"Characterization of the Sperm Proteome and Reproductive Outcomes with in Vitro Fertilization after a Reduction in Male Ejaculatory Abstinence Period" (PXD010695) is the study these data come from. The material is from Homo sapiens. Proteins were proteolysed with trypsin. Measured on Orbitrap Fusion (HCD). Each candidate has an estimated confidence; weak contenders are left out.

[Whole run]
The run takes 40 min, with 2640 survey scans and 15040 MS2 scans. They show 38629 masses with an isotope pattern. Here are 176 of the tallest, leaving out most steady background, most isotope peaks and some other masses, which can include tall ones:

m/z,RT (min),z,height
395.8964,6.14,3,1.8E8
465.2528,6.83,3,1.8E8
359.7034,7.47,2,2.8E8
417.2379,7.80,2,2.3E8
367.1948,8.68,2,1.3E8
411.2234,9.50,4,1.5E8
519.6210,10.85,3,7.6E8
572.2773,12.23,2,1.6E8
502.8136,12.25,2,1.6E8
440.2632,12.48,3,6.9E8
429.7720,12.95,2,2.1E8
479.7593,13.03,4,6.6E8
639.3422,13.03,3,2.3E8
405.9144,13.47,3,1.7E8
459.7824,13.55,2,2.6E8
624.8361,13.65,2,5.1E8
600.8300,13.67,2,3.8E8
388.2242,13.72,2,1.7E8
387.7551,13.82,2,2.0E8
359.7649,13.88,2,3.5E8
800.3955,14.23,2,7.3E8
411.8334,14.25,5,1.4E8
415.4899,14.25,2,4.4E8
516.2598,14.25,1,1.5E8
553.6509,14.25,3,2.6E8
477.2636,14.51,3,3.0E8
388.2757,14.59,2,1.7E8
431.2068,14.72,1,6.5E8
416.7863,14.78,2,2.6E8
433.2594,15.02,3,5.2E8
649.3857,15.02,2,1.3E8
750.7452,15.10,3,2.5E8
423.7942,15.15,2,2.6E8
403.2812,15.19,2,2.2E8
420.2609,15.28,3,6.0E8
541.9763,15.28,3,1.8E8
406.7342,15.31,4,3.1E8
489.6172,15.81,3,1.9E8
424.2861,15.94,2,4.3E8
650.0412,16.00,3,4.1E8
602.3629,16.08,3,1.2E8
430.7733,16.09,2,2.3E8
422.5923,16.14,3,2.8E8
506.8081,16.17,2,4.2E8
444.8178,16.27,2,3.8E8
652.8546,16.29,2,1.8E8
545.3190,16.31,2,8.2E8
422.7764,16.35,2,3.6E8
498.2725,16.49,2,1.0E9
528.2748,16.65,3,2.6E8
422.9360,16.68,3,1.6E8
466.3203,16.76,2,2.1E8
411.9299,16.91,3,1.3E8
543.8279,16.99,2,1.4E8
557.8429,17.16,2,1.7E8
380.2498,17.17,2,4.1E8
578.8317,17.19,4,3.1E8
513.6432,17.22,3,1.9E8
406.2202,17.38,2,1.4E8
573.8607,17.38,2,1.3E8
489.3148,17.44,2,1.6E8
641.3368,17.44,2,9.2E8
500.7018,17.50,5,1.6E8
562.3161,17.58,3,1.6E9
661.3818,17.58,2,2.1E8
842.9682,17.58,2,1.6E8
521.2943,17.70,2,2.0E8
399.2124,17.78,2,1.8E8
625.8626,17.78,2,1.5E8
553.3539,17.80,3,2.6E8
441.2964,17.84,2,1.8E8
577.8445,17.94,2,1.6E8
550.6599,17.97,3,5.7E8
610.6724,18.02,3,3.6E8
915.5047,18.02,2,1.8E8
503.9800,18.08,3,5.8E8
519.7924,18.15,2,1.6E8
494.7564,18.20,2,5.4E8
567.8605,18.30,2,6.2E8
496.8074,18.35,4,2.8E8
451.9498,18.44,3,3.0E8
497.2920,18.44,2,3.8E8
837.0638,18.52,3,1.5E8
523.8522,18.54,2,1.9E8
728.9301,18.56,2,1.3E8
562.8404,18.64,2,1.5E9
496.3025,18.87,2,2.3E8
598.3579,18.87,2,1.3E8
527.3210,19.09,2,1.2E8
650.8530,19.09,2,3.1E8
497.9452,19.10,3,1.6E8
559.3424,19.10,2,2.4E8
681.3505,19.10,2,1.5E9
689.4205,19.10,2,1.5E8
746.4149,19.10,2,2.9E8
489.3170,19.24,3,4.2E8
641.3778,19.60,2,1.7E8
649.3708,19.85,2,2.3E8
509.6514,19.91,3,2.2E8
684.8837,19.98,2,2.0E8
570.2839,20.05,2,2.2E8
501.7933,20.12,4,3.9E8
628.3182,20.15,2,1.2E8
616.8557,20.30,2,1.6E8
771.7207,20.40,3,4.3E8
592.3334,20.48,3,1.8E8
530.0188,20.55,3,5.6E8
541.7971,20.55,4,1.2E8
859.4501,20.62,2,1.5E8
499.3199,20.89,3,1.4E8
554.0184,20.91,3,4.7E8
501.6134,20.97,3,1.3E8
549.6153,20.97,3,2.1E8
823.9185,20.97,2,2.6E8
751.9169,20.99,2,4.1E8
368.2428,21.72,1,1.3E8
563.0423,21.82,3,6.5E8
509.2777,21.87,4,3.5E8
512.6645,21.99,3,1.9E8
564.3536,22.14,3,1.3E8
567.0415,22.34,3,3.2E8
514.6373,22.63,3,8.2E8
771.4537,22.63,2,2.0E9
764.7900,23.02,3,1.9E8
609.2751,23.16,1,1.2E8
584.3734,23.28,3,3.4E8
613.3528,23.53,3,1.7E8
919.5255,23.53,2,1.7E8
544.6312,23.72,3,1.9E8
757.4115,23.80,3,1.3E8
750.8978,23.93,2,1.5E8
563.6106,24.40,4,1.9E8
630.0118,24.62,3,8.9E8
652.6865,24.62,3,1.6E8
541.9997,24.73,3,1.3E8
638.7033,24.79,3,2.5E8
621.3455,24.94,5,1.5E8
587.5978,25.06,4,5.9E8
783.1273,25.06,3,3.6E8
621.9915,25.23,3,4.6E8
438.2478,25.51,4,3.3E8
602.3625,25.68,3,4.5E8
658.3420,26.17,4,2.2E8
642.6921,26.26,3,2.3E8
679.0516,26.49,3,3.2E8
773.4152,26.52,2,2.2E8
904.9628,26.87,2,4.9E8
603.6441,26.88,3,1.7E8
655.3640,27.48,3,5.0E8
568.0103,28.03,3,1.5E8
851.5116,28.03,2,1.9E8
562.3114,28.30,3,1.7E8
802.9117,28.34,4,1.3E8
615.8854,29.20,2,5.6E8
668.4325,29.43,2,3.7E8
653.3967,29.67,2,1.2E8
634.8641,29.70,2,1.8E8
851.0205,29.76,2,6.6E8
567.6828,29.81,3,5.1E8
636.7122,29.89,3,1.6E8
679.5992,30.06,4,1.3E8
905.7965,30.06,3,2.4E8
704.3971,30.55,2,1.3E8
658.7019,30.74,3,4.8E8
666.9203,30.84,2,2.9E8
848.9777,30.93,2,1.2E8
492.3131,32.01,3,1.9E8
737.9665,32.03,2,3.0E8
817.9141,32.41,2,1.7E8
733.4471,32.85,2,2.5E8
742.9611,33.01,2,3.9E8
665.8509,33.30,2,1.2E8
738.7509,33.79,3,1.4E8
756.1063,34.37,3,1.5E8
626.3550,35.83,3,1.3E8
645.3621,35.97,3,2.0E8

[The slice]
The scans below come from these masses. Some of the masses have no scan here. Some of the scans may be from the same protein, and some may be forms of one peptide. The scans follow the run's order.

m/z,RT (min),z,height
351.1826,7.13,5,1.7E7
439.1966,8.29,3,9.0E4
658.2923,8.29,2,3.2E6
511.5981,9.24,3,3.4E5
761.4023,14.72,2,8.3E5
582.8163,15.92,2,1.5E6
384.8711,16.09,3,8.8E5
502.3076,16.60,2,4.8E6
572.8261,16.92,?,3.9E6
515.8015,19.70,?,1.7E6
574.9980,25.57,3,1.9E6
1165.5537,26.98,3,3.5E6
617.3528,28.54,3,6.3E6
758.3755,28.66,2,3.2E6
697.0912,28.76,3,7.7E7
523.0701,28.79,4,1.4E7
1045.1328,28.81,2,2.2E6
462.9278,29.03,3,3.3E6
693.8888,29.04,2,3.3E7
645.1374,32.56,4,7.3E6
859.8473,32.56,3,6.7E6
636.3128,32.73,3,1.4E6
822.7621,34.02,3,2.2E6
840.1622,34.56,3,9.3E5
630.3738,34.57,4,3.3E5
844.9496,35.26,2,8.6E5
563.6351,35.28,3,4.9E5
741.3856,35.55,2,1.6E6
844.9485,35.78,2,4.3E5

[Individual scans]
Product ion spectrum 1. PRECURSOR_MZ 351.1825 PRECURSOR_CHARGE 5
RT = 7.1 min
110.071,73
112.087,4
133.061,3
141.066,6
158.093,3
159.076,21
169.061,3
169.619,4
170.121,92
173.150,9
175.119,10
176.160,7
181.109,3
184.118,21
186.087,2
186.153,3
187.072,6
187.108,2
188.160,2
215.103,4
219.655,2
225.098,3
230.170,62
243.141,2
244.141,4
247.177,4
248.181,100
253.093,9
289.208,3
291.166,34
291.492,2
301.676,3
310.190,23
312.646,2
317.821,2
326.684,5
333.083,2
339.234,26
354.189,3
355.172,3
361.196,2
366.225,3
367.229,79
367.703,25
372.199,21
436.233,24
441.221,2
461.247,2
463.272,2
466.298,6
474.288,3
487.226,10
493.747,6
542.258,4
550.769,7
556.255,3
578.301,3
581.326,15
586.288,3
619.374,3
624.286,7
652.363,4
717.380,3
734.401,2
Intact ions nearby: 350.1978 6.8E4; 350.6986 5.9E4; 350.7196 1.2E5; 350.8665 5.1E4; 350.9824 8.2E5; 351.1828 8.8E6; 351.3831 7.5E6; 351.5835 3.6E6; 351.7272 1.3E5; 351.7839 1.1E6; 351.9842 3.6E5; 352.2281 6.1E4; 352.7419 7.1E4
Explained peaks: none
Sequence: no peptide assigned

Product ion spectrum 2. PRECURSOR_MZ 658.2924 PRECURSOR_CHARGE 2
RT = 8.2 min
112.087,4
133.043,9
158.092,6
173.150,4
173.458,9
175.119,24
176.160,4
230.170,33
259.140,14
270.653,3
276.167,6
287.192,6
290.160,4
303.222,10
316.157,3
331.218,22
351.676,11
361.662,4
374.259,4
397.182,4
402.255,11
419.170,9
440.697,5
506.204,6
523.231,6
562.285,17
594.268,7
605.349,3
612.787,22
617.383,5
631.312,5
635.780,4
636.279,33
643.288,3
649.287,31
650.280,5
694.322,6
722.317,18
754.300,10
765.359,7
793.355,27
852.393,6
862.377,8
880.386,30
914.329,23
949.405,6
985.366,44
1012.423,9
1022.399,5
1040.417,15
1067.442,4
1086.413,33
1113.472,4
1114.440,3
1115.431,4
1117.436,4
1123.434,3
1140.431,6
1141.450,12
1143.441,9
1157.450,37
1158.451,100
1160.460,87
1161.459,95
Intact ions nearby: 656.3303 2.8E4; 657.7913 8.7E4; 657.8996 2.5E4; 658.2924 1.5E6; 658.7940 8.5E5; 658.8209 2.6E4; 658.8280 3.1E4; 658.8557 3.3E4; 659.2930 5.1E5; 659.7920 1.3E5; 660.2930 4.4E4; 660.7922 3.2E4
Explained peaks: 112.087: imm(R-17); 133.043: imm(C(cam)); 158.092: y1-17; 175.119: y1; 230.170: tag ion; 259.140: y2-17; 276.167: y2; 303.222: a1; 331.218: b1; 374.259: a2; 402.255: b2; 419.170: y3-17; 506.204: y4-17; 523.231: y4; 562.285: b3; 594.268: y5; 649.287: prec-18^2; 694.322: a4; 722.317: b4; 754.300: y6; 765.359: a5; 793.355: b5; 852.393: a6; 862.377: b6-18; 880.386: b6; 914.329: y7; 985.366: y8; 1012.423: a7; 1022.399: b7-18; 1040.417: b7
Sequence: [TMT6plex]-TAC[Carbamidomethyl]C[Carbamidomethyl]ASC[Carbamidomethyl]TR, probability 99%
Protein: Thrombospondin type-1 domain-containing protein 4 (THSD4, Q6ZMP0)

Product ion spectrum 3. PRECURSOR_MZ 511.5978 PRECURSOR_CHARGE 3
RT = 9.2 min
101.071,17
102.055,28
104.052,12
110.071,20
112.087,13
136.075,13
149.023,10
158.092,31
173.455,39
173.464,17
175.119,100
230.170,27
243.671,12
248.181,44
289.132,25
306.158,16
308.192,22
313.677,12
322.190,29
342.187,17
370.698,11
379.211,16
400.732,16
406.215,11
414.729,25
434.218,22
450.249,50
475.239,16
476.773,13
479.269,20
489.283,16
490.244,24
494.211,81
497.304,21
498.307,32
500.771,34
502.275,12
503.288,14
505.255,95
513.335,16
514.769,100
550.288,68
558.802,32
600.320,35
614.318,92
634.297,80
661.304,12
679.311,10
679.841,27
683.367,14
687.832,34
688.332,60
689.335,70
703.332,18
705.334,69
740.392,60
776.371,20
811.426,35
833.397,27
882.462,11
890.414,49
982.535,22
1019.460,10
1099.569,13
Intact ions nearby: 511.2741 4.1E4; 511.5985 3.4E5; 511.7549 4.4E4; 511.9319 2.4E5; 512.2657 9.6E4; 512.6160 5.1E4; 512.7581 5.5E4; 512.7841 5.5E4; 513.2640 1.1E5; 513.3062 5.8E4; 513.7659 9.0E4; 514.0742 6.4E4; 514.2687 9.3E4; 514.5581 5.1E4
Explained peaks: 101.071: imm(Q); 102.055: imm(E); 104.052: imm(M); 112.087: imm(R-17); 158.092: y1-17; 175.119: y1; 230.170: tag ion; 289.132: y2-17; 306.158: y2; 313.677: b3-17^2; 322.190: b3^2; 342.187: b4-17^2; 370.698: b5-17^2; 379.211: b5^2; 406.215: b6-17^2; 414.729: b6^2; 434.218: y3; 450.249: b7^2; 497.304: b2-17; 505.255: y4; 514.769: b8^2; 550.288: b9^2; 614.318: b10^2; 634.297: y5; 679.841: b11^2; 683.367: b4-17; 705.334: y6; 740.392: b5-17; 776.371: y7; 811.426: b6-17; 833.397: y8; 882.462: b7-17; 890.414: y9; 1019.460: y10; 1099.569: b9
Sequence: [TMT6plex]-RQEGGAAEAQMR, probability 99%
Protein: TNFAIP3-interacting protein 2 (TNIP2, Q8NFZ5)

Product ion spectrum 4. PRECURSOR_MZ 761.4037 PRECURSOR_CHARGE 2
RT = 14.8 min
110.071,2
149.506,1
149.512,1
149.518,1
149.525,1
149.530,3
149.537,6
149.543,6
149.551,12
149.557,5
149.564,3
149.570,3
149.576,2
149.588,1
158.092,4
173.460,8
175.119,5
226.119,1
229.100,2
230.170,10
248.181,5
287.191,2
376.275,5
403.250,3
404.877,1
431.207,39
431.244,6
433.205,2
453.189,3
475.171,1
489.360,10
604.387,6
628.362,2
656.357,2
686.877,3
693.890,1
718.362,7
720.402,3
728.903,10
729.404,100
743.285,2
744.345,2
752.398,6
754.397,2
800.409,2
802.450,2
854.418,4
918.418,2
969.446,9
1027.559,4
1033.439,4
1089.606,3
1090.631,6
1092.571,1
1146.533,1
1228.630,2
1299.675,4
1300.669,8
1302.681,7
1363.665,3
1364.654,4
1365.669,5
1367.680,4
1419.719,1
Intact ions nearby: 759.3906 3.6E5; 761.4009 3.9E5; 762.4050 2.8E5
Explained peaks: 230.170: tag ion; 287.191: b1; 376.275: y1; 403.250: a3; 431.244: b3; 489.360: y2; 604.387: y3; 628.362: a5; 656.357: b5; 729.404: prec-64^2; 752.398: prec-18^2; 802.450: y5-64; 854.418: b7-64; 918.418: b7; 969.446: b8-64; 1027.559: y7-64; 1033.439: b8; 1146.533: b9
Sequence: [TMT6plex]-GGSPQM[Oxidation]DDIK[TMT6plex], probability 90%
Protein: Translation initiation factor eIF2B subunit epsilon (EIF2B5, Q13144)

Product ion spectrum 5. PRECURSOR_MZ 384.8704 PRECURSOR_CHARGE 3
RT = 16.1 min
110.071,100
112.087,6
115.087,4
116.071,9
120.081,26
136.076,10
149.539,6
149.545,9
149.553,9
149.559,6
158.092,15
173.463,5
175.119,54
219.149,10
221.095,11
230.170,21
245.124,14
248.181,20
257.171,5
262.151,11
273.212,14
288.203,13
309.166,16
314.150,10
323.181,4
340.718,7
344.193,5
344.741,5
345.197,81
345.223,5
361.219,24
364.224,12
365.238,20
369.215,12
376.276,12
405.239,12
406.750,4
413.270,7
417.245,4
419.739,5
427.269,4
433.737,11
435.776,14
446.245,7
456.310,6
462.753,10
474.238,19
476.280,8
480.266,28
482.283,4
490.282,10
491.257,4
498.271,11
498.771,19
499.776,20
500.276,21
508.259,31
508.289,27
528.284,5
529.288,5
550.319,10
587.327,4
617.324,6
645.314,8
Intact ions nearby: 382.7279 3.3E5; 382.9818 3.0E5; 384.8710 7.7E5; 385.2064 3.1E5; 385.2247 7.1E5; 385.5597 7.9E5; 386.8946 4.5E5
Explained peaks: 110.071: imm(H); 112.087: imm(R-17); 120.081: imm(F); 136.076: imm(Y); 158.092: y1-17; 175.119: y1; 230.170: tag ion; 245.124: y2-17; 262.151: y2; 323.181: y5^2; 344.193: y3-17; 345.197: b1; 361.219: y3; 480.266: a2; 490.282: y4-18; 491.257: y4-17; 508.259: b2; 508.289: y4; 617.324: a3; 645.314: b3
Sequence: [TMT6plex]-DYHFVSR, probability 99%
Protein: Protein PALS1 (PALS1, Q8N3R9)

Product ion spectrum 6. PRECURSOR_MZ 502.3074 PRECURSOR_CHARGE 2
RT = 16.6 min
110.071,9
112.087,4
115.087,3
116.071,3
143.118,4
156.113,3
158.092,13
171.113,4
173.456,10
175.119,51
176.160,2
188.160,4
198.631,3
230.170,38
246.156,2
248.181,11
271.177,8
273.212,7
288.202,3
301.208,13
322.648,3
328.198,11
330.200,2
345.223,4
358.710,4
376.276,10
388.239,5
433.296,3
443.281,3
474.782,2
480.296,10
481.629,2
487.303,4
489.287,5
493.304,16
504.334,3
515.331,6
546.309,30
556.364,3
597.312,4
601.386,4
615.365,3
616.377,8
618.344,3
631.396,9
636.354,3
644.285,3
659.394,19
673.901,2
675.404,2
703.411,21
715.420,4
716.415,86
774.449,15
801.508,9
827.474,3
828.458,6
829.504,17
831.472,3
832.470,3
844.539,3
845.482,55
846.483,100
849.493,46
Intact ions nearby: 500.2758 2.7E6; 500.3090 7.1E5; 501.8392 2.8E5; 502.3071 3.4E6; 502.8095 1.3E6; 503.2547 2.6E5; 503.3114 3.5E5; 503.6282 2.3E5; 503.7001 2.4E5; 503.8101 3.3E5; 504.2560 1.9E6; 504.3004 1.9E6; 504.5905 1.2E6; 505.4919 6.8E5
Explained peaks: 112.087: imm(R-17); 143.118: internal GL-28; 158.092: y1-17; 171.113: internal GL; 175.119: y1; 230.170: tag ion; 271.177: y2-17; 273.212: a1; 288.202: y2; 301.208: b1; 328.198: y3-17; 345.223: y3; 388.239: b2; 489.287: b3; 493.304: prec-18^2; 515.331: y5; 546.309: b4; 616.377: y6; 631.396: a5; 659.394: b5; 703.411: y7; 716.415: b6; 801.508: a7; 829.504: b7
Sequence: [TMT6plex]-ASTGLGIR, probability 99%
Protein: Cytosolic iron-sulfur assembly component 3 (CIAO3, Q9H6Q4)

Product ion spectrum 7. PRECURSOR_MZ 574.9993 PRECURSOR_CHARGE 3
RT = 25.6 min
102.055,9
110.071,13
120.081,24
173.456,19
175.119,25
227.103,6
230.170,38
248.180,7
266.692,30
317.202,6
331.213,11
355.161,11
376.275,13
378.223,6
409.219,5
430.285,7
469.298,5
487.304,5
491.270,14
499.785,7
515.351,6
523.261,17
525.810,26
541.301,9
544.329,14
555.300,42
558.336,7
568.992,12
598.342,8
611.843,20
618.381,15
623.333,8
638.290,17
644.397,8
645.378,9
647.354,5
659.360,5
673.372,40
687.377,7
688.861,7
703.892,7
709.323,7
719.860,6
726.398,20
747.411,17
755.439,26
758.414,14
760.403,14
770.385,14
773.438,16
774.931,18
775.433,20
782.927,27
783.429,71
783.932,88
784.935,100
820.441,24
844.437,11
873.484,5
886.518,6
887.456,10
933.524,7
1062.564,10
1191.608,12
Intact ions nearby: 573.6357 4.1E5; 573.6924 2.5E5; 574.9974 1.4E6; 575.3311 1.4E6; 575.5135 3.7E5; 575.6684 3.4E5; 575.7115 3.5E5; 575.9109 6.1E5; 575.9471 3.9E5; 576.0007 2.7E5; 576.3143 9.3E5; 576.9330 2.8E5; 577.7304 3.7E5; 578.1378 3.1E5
Explained peaks: 102.055: imm(E); 120.081: imm(F); 175.119: y1; 230.170: tag ion; 266.692: y2^2; 317.202: b1; 331.213: y3^2; 430.285: b2; 515.351: y2-17; 525.810: y6^2; 544.329: b3; 568.992: prec-18^3; 644.397: y3-17; 645.378: a4; 647.354: y8^2; 673.372: b4; 703.892: y9^2; 773.438: y4-17; 774.931: b9^2; 775.433: b9^2+i; 820.441: b5; 886.518: y5-17; 933.524: b6; 1062.564: b7; 1191.608: b8
Sequence: [TMT6plex]-SLNEFLEEK[TMT6plex]R, probability 99%
Protein: Cytoplasmic dynein 2 heavy chain 1 (DYNC2H1, Q8NCM8)

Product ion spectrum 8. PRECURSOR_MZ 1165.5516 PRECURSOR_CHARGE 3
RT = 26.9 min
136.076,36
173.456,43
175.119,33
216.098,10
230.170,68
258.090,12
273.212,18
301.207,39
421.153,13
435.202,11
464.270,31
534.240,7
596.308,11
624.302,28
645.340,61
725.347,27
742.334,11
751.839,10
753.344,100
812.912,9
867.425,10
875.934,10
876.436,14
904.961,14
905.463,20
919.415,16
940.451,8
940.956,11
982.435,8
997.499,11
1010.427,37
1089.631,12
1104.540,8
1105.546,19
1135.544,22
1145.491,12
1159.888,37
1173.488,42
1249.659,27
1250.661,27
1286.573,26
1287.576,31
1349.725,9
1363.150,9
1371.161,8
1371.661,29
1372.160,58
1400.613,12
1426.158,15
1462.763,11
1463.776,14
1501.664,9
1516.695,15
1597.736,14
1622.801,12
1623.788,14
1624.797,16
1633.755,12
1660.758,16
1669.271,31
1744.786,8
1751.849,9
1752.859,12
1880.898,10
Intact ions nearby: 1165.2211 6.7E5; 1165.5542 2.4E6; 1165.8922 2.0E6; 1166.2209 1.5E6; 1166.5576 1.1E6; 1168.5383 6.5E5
Explained peaks: 136.076: imm(Y); 175.119: y1; 216.098: internal NT; 230.170: tag ion; 258.090: internal PC[Carbamidomethyl]; 273.212: a1; 301.207: b1; 421.153: internal PC[Carbamidomethyl]Y; 435.202: y3; 464.270: b2; 534.240: internal PC[Carbamidomethyl]YI; 596.308: a3; 624.302: b3; 645.340: y5; 725.347: a4; 753.344: b4; 867.425: y12-17^2; 875.934: y12^2; 876.436: y12^2+i; 940.451: y13^2; 940.956: y13^2+i; 982.435: a6; 1010.427: b6; 1089.631: y7; 1104.540: y16^2; 1145.491: a7; 1173.488: b7; 1249.659: y8; 1250.661: y8+i; 1286.573: b8; 1287.576: b8+i; 1371.161: y20^2; 1371.661: y20^2+i; 1372.160: y20^2+2i; 1400.613: b9; 1462.763: y10; 1463.776: y10+i; 1501.664: b10; 1622.801: y11
Sequence: [TMT6plex]-AYC[Carbamidomethyl]EPC[Carbamidomethyl]YINTLEQC[Carbamidomethyl]NVC[Carbamidomethyl]SK[TMT6plex]PIMER at M+1, probability 40%; alternatively [TMT6plex]-AYC[Carbamidomethyl]EPC[Carbamidomethyl]YINTLEQC[Carbamidomethyl]N[Deamidated]VC[Carbamidomethyl]SK[TMT6plex]PIMER, probability 30%; alternatively [TMT6plex]-AYC[Carbamidomethyl]EPC[Carbamidomethyl]YINTLEQ[Deamidated]C[Carbamidomethyl]NVC[Carbamidomethyl]SK[TMT6plex]PIMER, probability 10%; alternatively something unlisted, probability 20%
Protein: Lipoma-preferred partner (LPP, Q93052), if the peptide is right

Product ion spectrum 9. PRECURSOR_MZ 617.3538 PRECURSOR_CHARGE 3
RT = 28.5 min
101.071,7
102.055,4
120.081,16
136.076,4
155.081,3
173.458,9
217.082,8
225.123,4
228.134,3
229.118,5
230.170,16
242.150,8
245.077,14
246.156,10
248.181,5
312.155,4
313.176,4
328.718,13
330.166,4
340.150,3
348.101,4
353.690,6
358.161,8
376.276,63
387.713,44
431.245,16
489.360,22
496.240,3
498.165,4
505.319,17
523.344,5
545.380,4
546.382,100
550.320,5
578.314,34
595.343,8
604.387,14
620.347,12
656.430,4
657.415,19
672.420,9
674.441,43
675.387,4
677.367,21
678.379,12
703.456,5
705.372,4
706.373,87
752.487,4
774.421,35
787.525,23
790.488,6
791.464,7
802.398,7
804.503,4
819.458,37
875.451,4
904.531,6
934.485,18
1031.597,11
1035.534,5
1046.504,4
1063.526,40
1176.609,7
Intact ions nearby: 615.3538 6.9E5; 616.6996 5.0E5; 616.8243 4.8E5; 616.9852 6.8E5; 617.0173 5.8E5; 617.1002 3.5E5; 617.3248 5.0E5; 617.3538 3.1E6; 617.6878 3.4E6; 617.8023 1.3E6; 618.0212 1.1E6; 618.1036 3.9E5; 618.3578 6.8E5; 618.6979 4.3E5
Explained peaks: 101.071: imm(Q); 102.055: imm(E); 120.081: imm(F); 228.134: internal LN; 230.170: tag ion; 242.150: internal QL; 376.276: y1; 431.245: b3; 489.360: y2; 546.382: y3; 550.320: a4; 578.314: b4; 656.430: y4-18; 657.415: y4-17; 674.441: y4; 678.379: a5; 706.373: b5; 787.525: y5; 791.464: a6; 819.458: b6
Sequence: [TMT6plex]-GGSFQLNELQGLK[TMT6plex] at M+1, probability 90%
Protein: Lactotransferrin (LTF, P02788)

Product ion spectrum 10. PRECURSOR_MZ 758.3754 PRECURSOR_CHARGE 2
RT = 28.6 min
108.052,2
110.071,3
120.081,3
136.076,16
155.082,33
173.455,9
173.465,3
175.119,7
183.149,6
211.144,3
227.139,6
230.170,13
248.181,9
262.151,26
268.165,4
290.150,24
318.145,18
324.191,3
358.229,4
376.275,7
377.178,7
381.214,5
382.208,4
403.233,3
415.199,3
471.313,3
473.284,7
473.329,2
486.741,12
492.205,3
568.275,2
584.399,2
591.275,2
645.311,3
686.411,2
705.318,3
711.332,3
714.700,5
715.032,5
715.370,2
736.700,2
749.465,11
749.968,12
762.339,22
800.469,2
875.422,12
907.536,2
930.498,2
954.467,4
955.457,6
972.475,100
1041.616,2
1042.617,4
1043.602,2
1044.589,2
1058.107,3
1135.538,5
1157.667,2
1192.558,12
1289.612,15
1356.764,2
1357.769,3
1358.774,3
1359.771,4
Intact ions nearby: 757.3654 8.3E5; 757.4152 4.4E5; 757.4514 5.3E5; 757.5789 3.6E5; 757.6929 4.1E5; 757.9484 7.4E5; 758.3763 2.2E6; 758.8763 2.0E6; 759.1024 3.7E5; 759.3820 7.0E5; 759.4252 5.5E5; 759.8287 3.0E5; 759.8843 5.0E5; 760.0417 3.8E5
Explained peaks: 136.076: imm(Y); 155.082: internal PG; 175.119: y1; 183.149: internal LP-28; 211.144: internal LP; 227.139: b2; 262.151: y2; 268.165: internal LPG; 318.145: internal PGY; 324.191: b3; 377.178: y3; 381.214: b4; 382.208: internal PLGN; 415.199: internal PGYP; 486.741: y9^2; 492.205: y4; 568.275: y10^2; 591.275: y5; 645.311: y12^2; 705.318: y6; 762.339: y7; 875.422: y8; 954.467: y9-18; 955.457: y9-17; 972.475: y9; 1135.538: y10; 1192.558: y11; 1289.612: y12
Sequence: [Acetyl]-ALPGYPLGNVDDSR, probability 99%
Protein: Testis-expressed protein 44 (TEX44, Q53QW1)

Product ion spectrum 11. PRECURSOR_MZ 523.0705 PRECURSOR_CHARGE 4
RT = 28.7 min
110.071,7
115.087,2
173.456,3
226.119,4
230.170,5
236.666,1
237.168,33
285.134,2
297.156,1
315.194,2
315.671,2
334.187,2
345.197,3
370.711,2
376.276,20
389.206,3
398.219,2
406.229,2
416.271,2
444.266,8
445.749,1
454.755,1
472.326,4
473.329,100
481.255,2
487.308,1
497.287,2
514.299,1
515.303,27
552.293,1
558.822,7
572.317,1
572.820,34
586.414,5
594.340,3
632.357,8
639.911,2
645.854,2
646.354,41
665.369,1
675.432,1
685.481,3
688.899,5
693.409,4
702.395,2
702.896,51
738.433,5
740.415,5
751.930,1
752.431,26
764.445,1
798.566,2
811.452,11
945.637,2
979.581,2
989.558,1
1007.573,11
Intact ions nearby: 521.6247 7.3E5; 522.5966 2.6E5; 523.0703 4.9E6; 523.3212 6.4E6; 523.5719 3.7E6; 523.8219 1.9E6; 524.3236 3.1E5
Explained peaks: 110.071: imm(H); 226.119: internal PQ; 230.170: tag ion; 237.168: y2^2; 285.134: internal HF; 297.156: internal APQ; 334.187: internal PVH; 345.197: b1; 376.276: y1; 398.219: internal HFL; 416.271: a2; 444.266: b2; 473.329: y2; 481.255: internal PVHF; 487.308: a3; 497.287: internal VHFL; 515.303: b3; 572.820: b9^2; 586.414: y3; 594.340: b4-18; 639.911: y9^2; 646.354: b10^2; 675.432: y10^2; 685.481: y4; 693.409: internal PVHFLV; 702.896: b11^2; 740.415: b5; 752.431: b12^2; 798.566: y5; 811.452: b6; 945.637: y6; 979.581: a8; 989.558: b8-18; 1007.573: b8
Sequence: [TMT6plex]-DVAPQAPVHFLVIPK[TMT6plex], probability 99%
Protein: Adenosine 5'-monophosphoramidase HINT2 (HINT2, Q9BX68)

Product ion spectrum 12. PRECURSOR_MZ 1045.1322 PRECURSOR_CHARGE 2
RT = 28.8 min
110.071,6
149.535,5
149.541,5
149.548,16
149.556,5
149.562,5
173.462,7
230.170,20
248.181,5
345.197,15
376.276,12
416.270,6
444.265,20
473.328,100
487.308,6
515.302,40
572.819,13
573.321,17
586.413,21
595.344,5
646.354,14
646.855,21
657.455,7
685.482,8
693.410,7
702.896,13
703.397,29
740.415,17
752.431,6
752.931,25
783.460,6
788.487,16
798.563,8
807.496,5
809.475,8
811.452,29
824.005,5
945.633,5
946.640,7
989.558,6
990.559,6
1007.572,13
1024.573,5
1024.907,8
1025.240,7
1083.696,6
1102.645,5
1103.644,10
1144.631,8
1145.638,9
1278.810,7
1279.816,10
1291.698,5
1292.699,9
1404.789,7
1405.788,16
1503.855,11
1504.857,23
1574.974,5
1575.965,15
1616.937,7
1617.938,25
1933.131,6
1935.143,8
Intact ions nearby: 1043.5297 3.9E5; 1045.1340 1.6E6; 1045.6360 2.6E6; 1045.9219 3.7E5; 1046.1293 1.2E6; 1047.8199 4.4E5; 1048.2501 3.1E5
Same neutral mass as scan 11, at another charge and at about the same time. Shared peaks include scan 11's b11^2, b12^2, y1, y2, y3, y4, y5 and y6.
Explained peaks: 110.071: imm(H); 230.170: tag ion; 345.197: b1; 376.276: y1; 416.270: a2; 444.265: b2; 473.328: y2; 487.308: a3; 515.302: b3; 572.819: b9^2; 573.321: b9^2+i; 586.413: y3; 646.354: b10^2; 646.855: b10^2+i; 685.482: y4; 693.410: internal PVHFLV; 702.896: b11^2; 740.415: b5; 752.431: b12^2; 783.460: a6; 798.563: y5; 811.452: b6; 945.633: y6; 989.558: b8-18; 990.559: b8-18+i; 1007.572: b8; 1144.631: b9; 1145.638: b9+i; 1278.810: y9; 1279.816: y9+i; 1291.698: b10; 1404.789: b11; 1503.855: b12; 1574.974: y12; 1616.937: b13
Sequence: [TMT6plex]-DVAPQAPVHFLVIPK[TMT6plex], probability 99%
Protein: Adenosine 5'-monophosphoramidase HINT2 (HINT2, Q9BX68)

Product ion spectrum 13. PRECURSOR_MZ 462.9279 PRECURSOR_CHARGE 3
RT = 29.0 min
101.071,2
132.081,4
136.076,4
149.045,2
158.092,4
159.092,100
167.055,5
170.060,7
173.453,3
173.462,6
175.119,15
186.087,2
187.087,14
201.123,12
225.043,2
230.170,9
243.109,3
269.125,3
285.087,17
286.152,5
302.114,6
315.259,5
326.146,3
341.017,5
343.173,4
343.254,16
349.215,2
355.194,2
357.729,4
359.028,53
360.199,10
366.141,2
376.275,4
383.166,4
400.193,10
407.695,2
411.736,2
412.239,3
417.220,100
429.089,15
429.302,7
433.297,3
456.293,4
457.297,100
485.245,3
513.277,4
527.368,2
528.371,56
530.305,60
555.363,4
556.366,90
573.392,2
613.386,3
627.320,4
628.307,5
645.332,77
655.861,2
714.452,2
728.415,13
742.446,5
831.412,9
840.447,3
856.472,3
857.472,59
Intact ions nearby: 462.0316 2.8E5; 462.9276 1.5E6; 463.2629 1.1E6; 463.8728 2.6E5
Explained peaks: 101.071: imm(Q); 158.092: y1-17; 159.092: imm(W); 175.119: y1; 186.087: internal GQ; 230.170: tag ion; 243.109: internal GGQ; 286.152: y2-17; 302.114: internal WD; 315.259: a1; 343.173: y3-17; 343.254: b1; 360.199: y3; 400.193: y4-17; 407.695: y7-17^2; 417.220: y4; 429.302: a2; 457.297: b2; 513.277: y5-17; 528.371: a3; 530.305: y5; 556.366: b3; 627.320: y6-18; 628.307: y6-17; 645.332: y6; 714.452: a4; 742.446: b4; 831.412: y7; 840.447: b5-17; 857.472: b5
Sequence: [TMT6plex]-LNVWDIGGQR, probability 99%
Protein: ADP-ribosylation factor-like protein 3 (ARL3, P36405)

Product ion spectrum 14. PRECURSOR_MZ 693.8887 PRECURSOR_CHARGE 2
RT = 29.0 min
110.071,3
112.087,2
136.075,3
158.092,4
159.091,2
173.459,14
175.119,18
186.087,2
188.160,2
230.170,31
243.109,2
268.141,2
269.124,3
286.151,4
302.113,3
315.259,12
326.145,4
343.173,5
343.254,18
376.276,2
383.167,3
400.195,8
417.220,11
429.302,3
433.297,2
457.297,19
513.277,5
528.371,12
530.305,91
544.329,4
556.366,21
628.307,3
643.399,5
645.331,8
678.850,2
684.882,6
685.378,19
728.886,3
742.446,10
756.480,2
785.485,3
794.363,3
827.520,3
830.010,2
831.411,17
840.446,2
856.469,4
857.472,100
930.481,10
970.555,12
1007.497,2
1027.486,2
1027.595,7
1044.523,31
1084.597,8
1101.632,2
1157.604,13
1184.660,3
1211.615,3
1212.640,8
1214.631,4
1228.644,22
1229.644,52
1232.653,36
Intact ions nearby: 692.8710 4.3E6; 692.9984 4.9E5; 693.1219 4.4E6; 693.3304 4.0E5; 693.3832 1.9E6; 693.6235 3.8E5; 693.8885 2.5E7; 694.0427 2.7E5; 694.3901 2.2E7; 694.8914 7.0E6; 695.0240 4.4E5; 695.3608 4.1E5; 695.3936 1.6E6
The same neutral mass as scan 13, in a different charge state and at about the same time. The peaks in common include that scan's b3, b4, b5, y1, y4, y5, y6 and y7.
Explained peaks: 112.087: imm(R-17); 158.092: y1-17; 159.091: imm(W); 175.119: y1; 186.087: internal GQ; 230.170: tag ion; 243.109: internal GGQ; 286.151: y2-17; 302.113: internal WD; 315.259: a1; 343.173: y3-17; 343.254: b1; 400.195: y4-17; 417.220: y4; 429.302: a2; 457.297: b2; 513.277: y5-17; 528.371: a3; 530.305: y5; 556.366: b3; 628.307: y6-17; 645.331: y6; 684.882: prec-18^2; 685.378: prec-17^2; 742.446: b4; 831.411: y7; 840.446: b5-17; 857.472: b5; 930.481: y8; 970.555: b6; 1044.523: y9; 1084.597: b8
Sequence: [TMT6plex]-LNVWDIGGQR, probability 99%
Protein: ADP-ribosylation factor-like protein 3 (ARL3, P36405)

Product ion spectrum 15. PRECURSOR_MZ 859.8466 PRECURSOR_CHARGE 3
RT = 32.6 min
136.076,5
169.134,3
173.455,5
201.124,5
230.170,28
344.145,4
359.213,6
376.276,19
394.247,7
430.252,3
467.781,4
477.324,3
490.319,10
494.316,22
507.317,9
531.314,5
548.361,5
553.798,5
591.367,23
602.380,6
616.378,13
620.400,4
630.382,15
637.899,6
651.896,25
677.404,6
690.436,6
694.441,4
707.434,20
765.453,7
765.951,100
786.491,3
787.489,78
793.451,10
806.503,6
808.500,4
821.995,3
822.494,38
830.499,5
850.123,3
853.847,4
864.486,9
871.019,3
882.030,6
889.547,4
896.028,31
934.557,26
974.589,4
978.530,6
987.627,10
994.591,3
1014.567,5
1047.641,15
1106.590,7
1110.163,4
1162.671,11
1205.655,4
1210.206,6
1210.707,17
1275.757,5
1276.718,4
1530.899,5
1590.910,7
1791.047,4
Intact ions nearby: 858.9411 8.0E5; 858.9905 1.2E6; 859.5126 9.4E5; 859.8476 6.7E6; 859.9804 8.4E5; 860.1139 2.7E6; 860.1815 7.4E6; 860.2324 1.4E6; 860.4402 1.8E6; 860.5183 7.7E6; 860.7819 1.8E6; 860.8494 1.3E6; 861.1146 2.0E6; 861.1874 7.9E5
Explained peaks: 201.124: internal TV; 230.170: tag ion; 359.213: b1; 376.276: y1; 394.247: y5^2; 430.252: b2; 467.781: y6^2; 490.319: y2; 494.316: b5^2; 591.367: y3; 616.378: b7^2; 651.896: b8^2; 690.436: y4; 765.951: b10^2; 787.489: y5; 822.494: b11^2; 853.847: prec-18^3; 896.028: b12^2; 934.557: y6; 974.589: y13^2; 987.627: b5; 1047.641: y7; 1110.163: y16^2; 1162.671: y8; 1275.757: y9; 1530.899: b10; 1590.910: y12; 1791.047: b12
Sequence: [TMT6plex]-EATVK[TMT6plex]PFAIDIFPVTNK[TMT6plex], probability 99%
Protein: Inactive C-alpha-formylglycine-generating enzyme 2 (SUMF2, Q8NBJ7)
Likely interfering peptide: [TMT6plex]-GLMVYANQVASDM[Oxidation]M[Oxidation]VSLMK[TMT6plex], 3+, precursor 860.11. Ions: 507.317: y2; 531.314: b3; 620.400: y3; 630.382: b4; 707.434: y4; 793.451: b5; 806.503: y5; 864.486: b6; 978.530: b7; 1106.590: b8; 1205.655: b9

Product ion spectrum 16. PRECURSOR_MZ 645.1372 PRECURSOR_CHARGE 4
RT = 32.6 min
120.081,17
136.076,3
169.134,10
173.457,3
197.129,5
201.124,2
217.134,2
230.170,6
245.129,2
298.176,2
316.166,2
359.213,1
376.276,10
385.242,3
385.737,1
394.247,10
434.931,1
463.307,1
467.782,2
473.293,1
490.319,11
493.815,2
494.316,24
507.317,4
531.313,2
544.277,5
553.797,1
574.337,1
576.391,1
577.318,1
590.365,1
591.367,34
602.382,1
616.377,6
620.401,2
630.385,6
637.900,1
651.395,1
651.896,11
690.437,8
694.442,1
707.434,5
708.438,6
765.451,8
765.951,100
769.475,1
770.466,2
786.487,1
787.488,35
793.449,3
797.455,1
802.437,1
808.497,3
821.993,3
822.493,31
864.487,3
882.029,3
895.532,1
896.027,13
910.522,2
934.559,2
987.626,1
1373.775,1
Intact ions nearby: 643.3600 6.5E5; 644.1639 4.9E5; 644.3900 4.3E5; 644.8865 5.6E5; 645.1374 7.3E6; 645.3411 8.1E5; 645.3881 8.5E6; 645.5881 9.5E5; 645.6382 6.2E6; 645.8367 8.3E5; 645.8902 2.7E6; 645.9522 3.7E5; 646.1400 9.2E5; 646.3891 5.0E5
Same neutral mass as scan 15, at another charge and at about the same time. The peaks in common include that scan's y1, y2, y3, y4, y5, y5^2, y6 and y6^2.
Explained peaks: 120.081: imm(F); 169.134: internal PV-28; 197.129: internal PV; 201.124: internal TV; 217.134: internal PF-28; 230.170: tag ion; 245.129: internal PF; 298.176: internal PVT; 316.166: internal PFA; 359.213: b1; 376.276: y1; 385.242: y5-18^2; 385.737: y5-17^2; 394.247: y5^2; 467.782: y6^2; 473.293: y2-17; 490.319: y2; 494.316: b5^2; 544.277: internal PFAID; 574.337: y3-17; 591.367: y3; 602.382: internal K[TMT6plex]PF; 616.377: b7^2; 651.896: b8^2; 690.437: y4; 708.438: b9^2; 765.951: b10^2; 769.475: y5-18; 770.466: y5-17; 787.488: y5; 822.493: b11^2; 896.027: b12^2; 934.559: y6; 987.626: b5
Sequence: [TMT6plex]-EATVK[TMT6plex]PFAIDIFPVTNK[TMT6plex], probability 99%
Protein: Inactive C-alpha-formylglycine-generating enzyme 2 (SUMF2, Q8NBJ7)
Likely interfering peptide: [TMT6plex]-GLMVYANQVASDM[Oxidation]M[Oxidation]VSLMK[TMT6plex], 4+, precursor 645.34. Ions: 507.317: y2; 531.313: b3; 620.401: y3; 630.385: b4; 707.434: y4; 793.449: b5; 864.487: b6

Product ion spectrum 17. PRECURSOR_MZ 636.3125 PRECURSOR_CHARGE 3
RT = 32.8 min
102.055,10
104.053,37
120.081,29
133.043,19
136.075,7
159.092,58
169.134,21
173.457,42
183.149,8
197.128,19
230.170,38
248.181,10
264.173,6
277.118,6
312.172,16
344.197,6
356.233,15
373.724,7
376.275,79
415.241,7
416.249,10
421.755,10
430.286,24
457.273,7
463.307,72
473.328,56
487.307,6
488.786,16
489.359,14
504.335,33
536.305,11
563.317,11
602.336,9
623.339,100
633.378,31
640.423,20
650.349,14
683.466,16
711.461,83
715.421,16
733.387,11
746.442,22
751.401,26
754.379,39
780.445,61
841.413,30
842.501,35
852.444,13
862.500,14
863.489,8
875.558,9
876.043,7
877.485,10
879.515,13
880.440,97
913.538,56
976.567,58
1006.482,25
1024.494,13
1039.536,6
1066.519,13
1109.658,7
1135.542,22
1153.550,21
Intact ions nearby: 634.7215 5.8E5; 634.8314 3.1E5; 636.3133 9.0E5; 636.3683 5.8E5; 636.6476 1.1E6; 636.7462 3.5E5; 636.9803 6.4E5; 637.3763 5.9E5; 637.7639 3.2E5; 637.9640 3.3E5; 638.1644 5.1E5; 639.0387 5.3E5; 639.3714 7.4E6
Explained peaks: 102.055: imm(E); 104.053: imm(M); 120.081: imm(F); 133.043: imm(C(cam)); 159.092: imm(W); 230.170: tag ion; 312.172: y3^2; 376.275: y1; 416.249: b1; 463.307: y2; 563.317: b2; 623.339: y3; 650.349: b3; 733.387: b4-18; 751.401: b4; 754.379: y4; 841.413: y5; 852.444: a5; 880.440: b5; 1066.519: b6; 1135.542: b7-18; 1153.550: b7
Sequence: [TMT6plex]-WFSTEWSMC[Carbamidomethyl]SK[TMT6plex], probability 99%
Protein: Thrombospondin type-1 domain-containing protein 4 (THSD4, Q6ZMP0)

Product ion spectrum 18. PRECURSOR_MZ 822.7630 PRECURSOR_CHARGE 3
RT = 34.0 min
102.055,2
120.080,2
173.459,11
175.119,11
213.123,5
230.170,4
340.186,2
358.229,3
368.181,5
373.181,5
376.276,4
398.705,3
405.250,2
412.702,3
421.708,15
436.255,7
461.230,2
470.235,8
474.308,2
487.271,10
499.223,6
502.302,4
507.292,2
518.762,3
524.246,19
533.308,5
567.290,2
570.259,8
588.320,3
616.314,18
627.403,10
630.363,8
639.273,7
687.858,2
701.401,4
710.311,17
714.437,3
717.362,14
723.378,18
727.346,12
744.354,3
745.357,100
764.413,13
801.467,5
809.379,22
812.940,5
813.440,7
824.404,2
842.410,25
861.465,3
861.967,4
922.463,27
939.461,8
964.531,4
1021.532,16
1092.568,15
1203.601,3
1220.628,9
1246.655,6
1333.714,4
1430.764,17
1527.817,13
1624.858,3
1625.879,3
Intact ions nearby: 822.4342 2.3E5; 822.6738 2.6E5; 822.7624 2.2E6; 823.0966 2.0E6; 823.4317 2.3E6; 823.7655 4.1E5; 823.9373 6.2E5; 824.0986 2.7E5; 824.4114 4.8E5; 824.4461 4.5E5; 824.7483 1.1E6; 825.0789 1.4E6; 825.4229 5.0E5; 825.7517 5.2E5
Explained peaks: 102.055: imm(E); 120.080: imm(F); 175.119: y1; 230.170: tag ion; 358.229: b2; 405.250: internal PPPL; 436.255: internal PPLQ; 487.271: b3; 502.302: internal PPPPL; 507.292: internal PPLQA; 524.246: y4; 533.308: internal PPPLQ; 588.320: a4; 616.314: b4; 630.363: internal PPPPLQ; 639.273: y5; 710.311: y6; 717.362: a5; 727.346: b5-18; 745.357: b5; 764.413: y14^2; 809.379: y7; 812.940: y15^2; 813.440: y15^2+i; 824.404: b6-18; 842.410: b6; 861.465: y16^2; 861.967: y16^2+i; 922.463: y8; 939.461: b7; 1021.532: y9; 1092.568: y10; 1203.601: y11-17; 1220.628: y11; 1246.655: b10; 1333.714: y12; 1430.764: y13; 1527.817: y14; 1624.858: y15
Sequence: [TMT6plex]-GAEEEPPPPLQAVLVADSFDR, probability 99%
Protein: Translation initiation factor eIF2B subunit epsilon (EIF2B5, Q13144)

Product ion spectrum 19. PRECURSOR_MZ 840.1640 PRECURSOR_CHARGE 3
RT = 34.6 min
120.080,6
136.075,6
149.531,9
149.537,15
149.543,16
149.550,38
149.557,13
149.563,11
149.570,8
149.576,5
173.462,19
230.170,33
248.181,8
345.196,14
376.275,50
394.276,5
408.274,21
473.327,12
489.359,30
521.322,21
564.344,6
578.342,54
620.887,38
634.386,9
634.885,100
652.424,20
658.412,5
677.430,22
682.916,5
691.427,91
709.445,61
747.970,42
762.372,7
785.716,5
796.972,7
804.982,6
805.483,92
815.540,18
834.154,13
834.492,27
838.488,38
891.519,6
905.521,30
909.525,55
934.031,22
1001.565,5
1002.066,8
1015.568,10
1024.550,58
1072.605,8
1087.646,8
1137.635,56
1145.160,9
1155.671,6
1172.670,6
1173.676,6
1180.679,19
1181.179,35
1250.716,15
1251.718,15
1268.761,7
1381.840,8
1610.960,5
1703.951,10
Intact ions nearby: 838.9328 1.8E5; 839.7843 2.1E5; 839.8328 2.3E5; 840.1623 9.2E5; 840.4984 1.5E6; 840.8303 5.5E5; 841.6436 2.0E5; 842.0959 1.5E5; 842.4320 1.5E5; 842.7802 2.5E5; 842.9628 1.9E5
Explained peaks: 136.075: imm(Y); 230.170: tag ion; 345.196: b1; 376.275: y1; 408.274: b3^2; 489.359: y2; 521.322: b5^2; 578.342: b6^2; 634.885: b7^2; 652.424: y3; 682.916: b8-17^2; 691.427: b8^2; 709.445: y4; 747.970: b9^2; 796.972: b10-17^2; 805.483: b10^2; 815.540: b3; 834.154: prec-18^3; 834.492: prec-17^3; 838.488: y5; 891.519: y6-18; 905.521: b12^2; 909.525: y6; 934.031: b13^2; 1015.568: b14^2; 1024.550: y7; 1087.646: y15^2; 1137.635: y8; 1155.671: b6; 1250.716: y9; 1251.718: y9+i; 1268.761: b7; 1381.840: b8; 1703.951: y13
Sequence: [TMT6plex]-DLK[TMT6plex]PENLILDAEGYLK[TMT6plex], probability 99%
Protein: cGMP-dependent protein kinase 2 (PRKG2, Q13237)

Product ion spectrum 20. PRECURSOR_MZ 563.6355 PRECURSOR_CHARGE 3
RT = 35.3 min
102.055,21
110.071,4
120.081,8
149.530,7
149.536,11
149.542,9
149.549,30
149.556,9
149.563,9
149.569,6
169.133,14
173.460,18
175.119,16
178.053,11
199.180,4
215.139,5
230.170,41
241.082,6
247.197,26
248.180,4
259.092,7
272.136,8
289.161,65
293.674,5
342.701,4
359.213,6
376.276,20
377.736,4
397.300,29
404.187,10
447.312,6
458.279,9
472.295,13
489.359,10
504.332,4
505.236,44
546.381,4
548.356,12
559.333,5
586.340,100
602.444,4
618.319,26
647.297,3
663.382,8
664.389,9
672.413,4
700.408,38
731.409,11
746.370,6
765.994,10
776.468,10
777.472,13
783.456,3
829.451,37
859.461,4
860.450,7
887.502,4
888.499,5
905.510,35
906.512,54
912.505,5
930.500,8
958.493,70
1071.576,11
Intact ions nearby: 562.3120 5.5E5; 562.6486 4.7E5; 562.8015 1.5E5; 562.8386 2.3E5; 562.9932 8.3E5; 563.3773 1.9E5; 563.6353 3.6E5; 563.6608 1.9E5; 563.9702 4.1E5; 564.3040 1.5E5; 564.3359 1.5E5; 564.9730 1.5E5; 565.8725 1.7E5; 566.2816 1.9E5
Explained peaks: 102.055: imm(E); 175.119: y1; 230.170: tag ion; 272.136: y2-17; 289.161: y2; 404.187: y3; 458.279: b2; 505.236: y4; 559.333: a3; 618.319: y5; 672.413: a4; 700.408: b4; 731.409: y6; 829.451: b5; 860.450: y7; 930.500: a6; 958.493: b6; 1071.576: b7
Sequence: [TMT6plex]-LDELEELLTN[Deamidated]NR, probability 99%
Protein: NADH dehydrogenase [ubiquinone] iron-sulfur protein 2, mitochondrial (NDUFS2, O75306)

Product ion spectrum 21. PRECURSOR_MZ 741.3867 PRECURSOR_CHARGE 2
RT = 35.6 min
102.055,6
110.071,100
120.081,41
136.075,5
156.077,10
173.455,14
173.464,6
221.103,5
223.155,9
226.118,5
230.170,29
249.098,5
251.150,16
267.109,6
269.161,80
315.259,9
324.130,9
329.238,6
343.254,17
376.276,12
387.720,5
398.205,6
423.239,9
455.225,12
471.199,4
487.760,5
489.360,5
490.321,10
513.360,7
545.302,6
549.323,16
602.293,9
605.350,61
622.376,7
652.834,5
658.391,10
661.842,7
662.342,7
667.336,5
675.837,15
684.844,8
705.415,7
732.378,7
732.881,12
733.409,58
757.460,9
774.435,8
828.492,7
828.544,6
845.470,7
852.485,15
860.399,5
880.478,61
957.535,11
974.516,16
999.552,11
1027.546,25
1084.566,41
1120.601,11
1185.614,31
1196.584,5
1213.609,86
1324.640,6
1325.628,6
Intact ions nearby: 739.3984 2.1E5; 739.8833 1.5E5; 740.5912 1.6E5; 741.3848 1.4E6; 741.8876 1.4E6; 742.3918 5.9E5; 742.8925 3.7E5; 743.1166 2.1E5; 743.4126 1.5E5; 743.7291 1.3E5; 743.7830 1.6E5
Explained peaks: 102.055: imm(E); 110.071: imm(H); 120.081: imm(F); 230.170: tag ion; 249.098: internal EH-18; 251.150: y2-18; 267.109: internal EH; 269.161: y2; 315.259: a1; 324.130: internal GEH; 343.254: b1; 398.205: y3; 455.225: y4; 471.199: internal FGEH; 490.321: b2; 602.293: y5; 605.350: b3; 675.837: b9^2; 705.415: a4; 732.378: prec-18^2; 732.881: prec-18^2+i; 733.409: b4; 852.485: a5; 860.399: y7-17; 880.478: b5; 999.552: a6; 1027.546: b6; 1084.566: b7; 1185.614: a8; 1196.584: b8-17; 1213.609: b8
Sequence: [TMT6plex]-LFDQFFGEHL, probability 99%
Protein: Alpha-crystallin B chain (CRYAB, P02511)

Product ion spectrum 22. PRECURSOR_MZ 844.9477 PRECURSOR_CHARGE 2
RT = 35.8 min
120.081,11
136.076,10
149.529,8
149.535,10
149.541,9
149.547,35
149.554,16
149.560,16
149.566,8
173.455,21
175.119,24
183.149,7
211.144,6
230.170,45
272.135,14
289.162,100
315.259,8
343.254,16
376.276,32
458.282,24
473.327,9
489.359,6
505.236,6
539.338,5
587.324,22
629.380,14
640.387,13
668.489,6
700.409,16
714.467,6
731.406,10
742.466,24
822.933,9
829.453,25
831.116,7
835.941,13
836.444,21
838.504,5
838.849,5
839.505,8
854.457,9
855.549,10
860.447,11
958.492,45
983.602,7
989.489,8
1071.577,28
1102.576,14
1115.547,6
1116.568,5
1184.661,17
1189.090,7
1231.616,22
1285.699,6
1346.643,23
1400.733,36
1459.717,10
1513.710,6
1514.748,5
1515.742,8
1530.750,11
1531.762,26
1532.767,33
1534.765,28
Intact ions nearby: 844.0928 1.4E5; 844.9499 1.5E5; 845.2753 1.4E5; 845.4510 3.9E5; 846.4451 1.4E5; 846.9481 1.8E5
The same neutral mass as scan 20, in a different charge state. The peaks in common include that scan's b5, b6, b7, y1, y2, y4, y6 and y7.
Explained peaks: 175.119: y1; 230.170: tag ion; 272.135: y2-17; 289.162: y2; 315.259: a1; 343.254: b1; 458.282: b2; 505.236: y4; 587.324: b3; 700.409: b4; 731.406: y6; 829.453: b5; 835.941: prec-18^2; 836.444: prec-18^2+i; 860.447: y7; 958.492: b6; 989.489: y8; 1071.577: b7; 1102.576: y9; 1184.661: b8; 1231.616: y10; 1285.699: b9; 1346.643: y11; 1400.733: b10
Sequence: [TMT6plex]-LDELEELLTN[Deamidated]NR, probability 99%
Protein: NADH dehydrogenase [ubiquinone] iron-sulfur protein 2, mitochondrial (NDUFS2, O75306)

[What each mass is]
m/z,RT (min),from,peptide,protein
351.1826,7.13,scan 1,no label,-
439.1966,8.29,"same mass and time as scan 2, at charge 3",[TMT6plex]-TAC[Carbamidomethyl]C[Carbamidomethyl]ASC[Carbamidomethyl]TR,THSD4
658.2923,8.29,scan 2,[TMT6plex]-TAC[Carbamidomethyl]C[Carbamidomethyl]ASC[Carbamidomethyl]TR,THSD4
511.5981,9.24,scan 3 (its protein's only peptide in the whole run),[TMT6plex]-RQEGGAAEAQMR,TNIP2 (rests on one peptide)
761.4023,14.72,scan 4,[TMT6plex]-GGSPQM[Oxidation]DDIK[TMT6plex],EIF2B5
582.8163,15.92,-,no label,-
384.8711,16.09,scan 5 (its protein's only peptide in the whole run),[TMT6plex]-DYHFVSR,PALS1 (rests on one peptide)
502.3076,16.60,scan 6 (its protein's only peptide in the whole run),[TMT6plex]-ASTGLGIR,CIAO3 (rests on one peptide)
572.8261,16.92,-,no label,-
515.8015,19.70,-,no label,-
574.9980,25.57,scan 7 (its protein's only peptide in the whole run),[TMT6plex]-SLNEFLEEK[TMT6plex]R,DYNC2H1 (rests on one peptide)
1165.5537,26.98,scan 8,[TMT6plex]-AYC[Carbamidomethyl]EPC[Carbamidomethyl]YINTLEQC[Carbamidomethyl]NVC[Carbamidomethyl]SK[TMT6plex]PIMER at M+1 (only a guess),"LPP, if the peptide is right"
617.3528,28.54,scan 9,[TMT6plex]-GGSFQLNELQGLK[TMT6plex] at M+1,LTF
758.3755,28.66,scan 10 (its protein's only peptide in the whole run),[Acetyl]-ALPGYPLGNVDDSR,TEX44 (rests on one peptide)
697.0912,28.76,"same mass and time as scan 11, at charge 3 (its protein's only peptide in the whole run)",[TMT6plex]-DVAPQAPVHFLVIPK[TMT6plex],HINT2 (rests on one peptide)
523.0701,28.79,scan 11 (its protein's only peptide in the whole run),[TMT6plex]-DVAPQAPVHFLVIPK[TMT6plex],HINT2 (rests on one peptide)
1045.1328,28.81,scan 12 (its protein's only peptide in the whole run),[TMT6plex]-DVAPQAPVHFLVIPK[TMT6plex],HINT2 (rests on one peptide)
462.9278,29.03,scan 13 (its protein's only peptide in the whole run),[TMT6plex]-LNVWDIGGQR,ARL3 (rests on one peptide)
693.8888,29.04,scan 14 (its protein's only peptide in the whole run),[TMT6plex]-LNVWDIGGQR,ARL3 (rests on one peptide)
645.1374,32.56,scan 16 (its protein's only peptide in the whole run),[TMT6plex]-EATVK[TMT6plex]PFAIDIFPVTNK[TMT6plex],SUMF2 (rests on one peptide)
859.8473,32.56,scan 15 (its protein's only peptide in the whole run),[TMT6plex]-EATVK[TMT6plex]PFAIDIFPVTNK[TMT6plex],SUMF2 (rests on one peptide)
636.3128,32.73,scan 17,[TMT6plex]-WFSTEWSMC[Carbamidomethyl]SK[TMT6plex],THSD4
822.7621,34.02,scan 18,[TMT6plex]-GAEEEPPPPLQAVLVADSFDR,EIF2B5
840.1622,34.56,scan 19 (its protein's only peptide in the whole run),[TMT6plex]-DLK[TMT6plex]PENLILDAEGYLK[TMT6plex],PRKG2 (rests on one peptide)
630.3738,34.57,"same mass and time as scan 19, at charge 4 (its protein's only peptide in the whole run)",[TMT6plex]-DLK[TMT6plex]PENLILDAEGYLK[TMT6plex],PRKG2 (rests on one peptide)
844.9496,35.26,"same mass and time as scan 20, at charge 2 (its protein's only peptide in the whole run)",[TMT6plex]-LDELEELLTN[Deamidated]NR,NDUFS2 (rests on one peptide)
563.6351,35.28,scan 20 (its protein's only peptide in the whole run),[TMT6plex]-LDELEELLTN[Deamidated]NR,NDUFS2 (rests on one peptide)
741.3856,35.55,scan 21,[TMT6plex]-LFDQFFGEHL,CRYAB
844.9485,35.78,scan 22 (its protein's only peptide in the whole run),[TMT6plex]-LDELEELLTN[Deamidated]NR,NDUFS2 (rests on one peptide)

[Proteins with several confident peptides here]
- Scans 2 and 17: 2 peptides of Thrombospondin type-1 domain-containing protein 4 (THSD4, Q6ZMP0). These scans cover residues 916-926 and 998-1006 of its 1018 residues.
- Scans 4 and 18: 2 peptides of Translation initiation factor eIF2B subunit epsilon (EIF2B5, Q13144). These scans cover residues 34-54 and 542-551 of its 721 residues.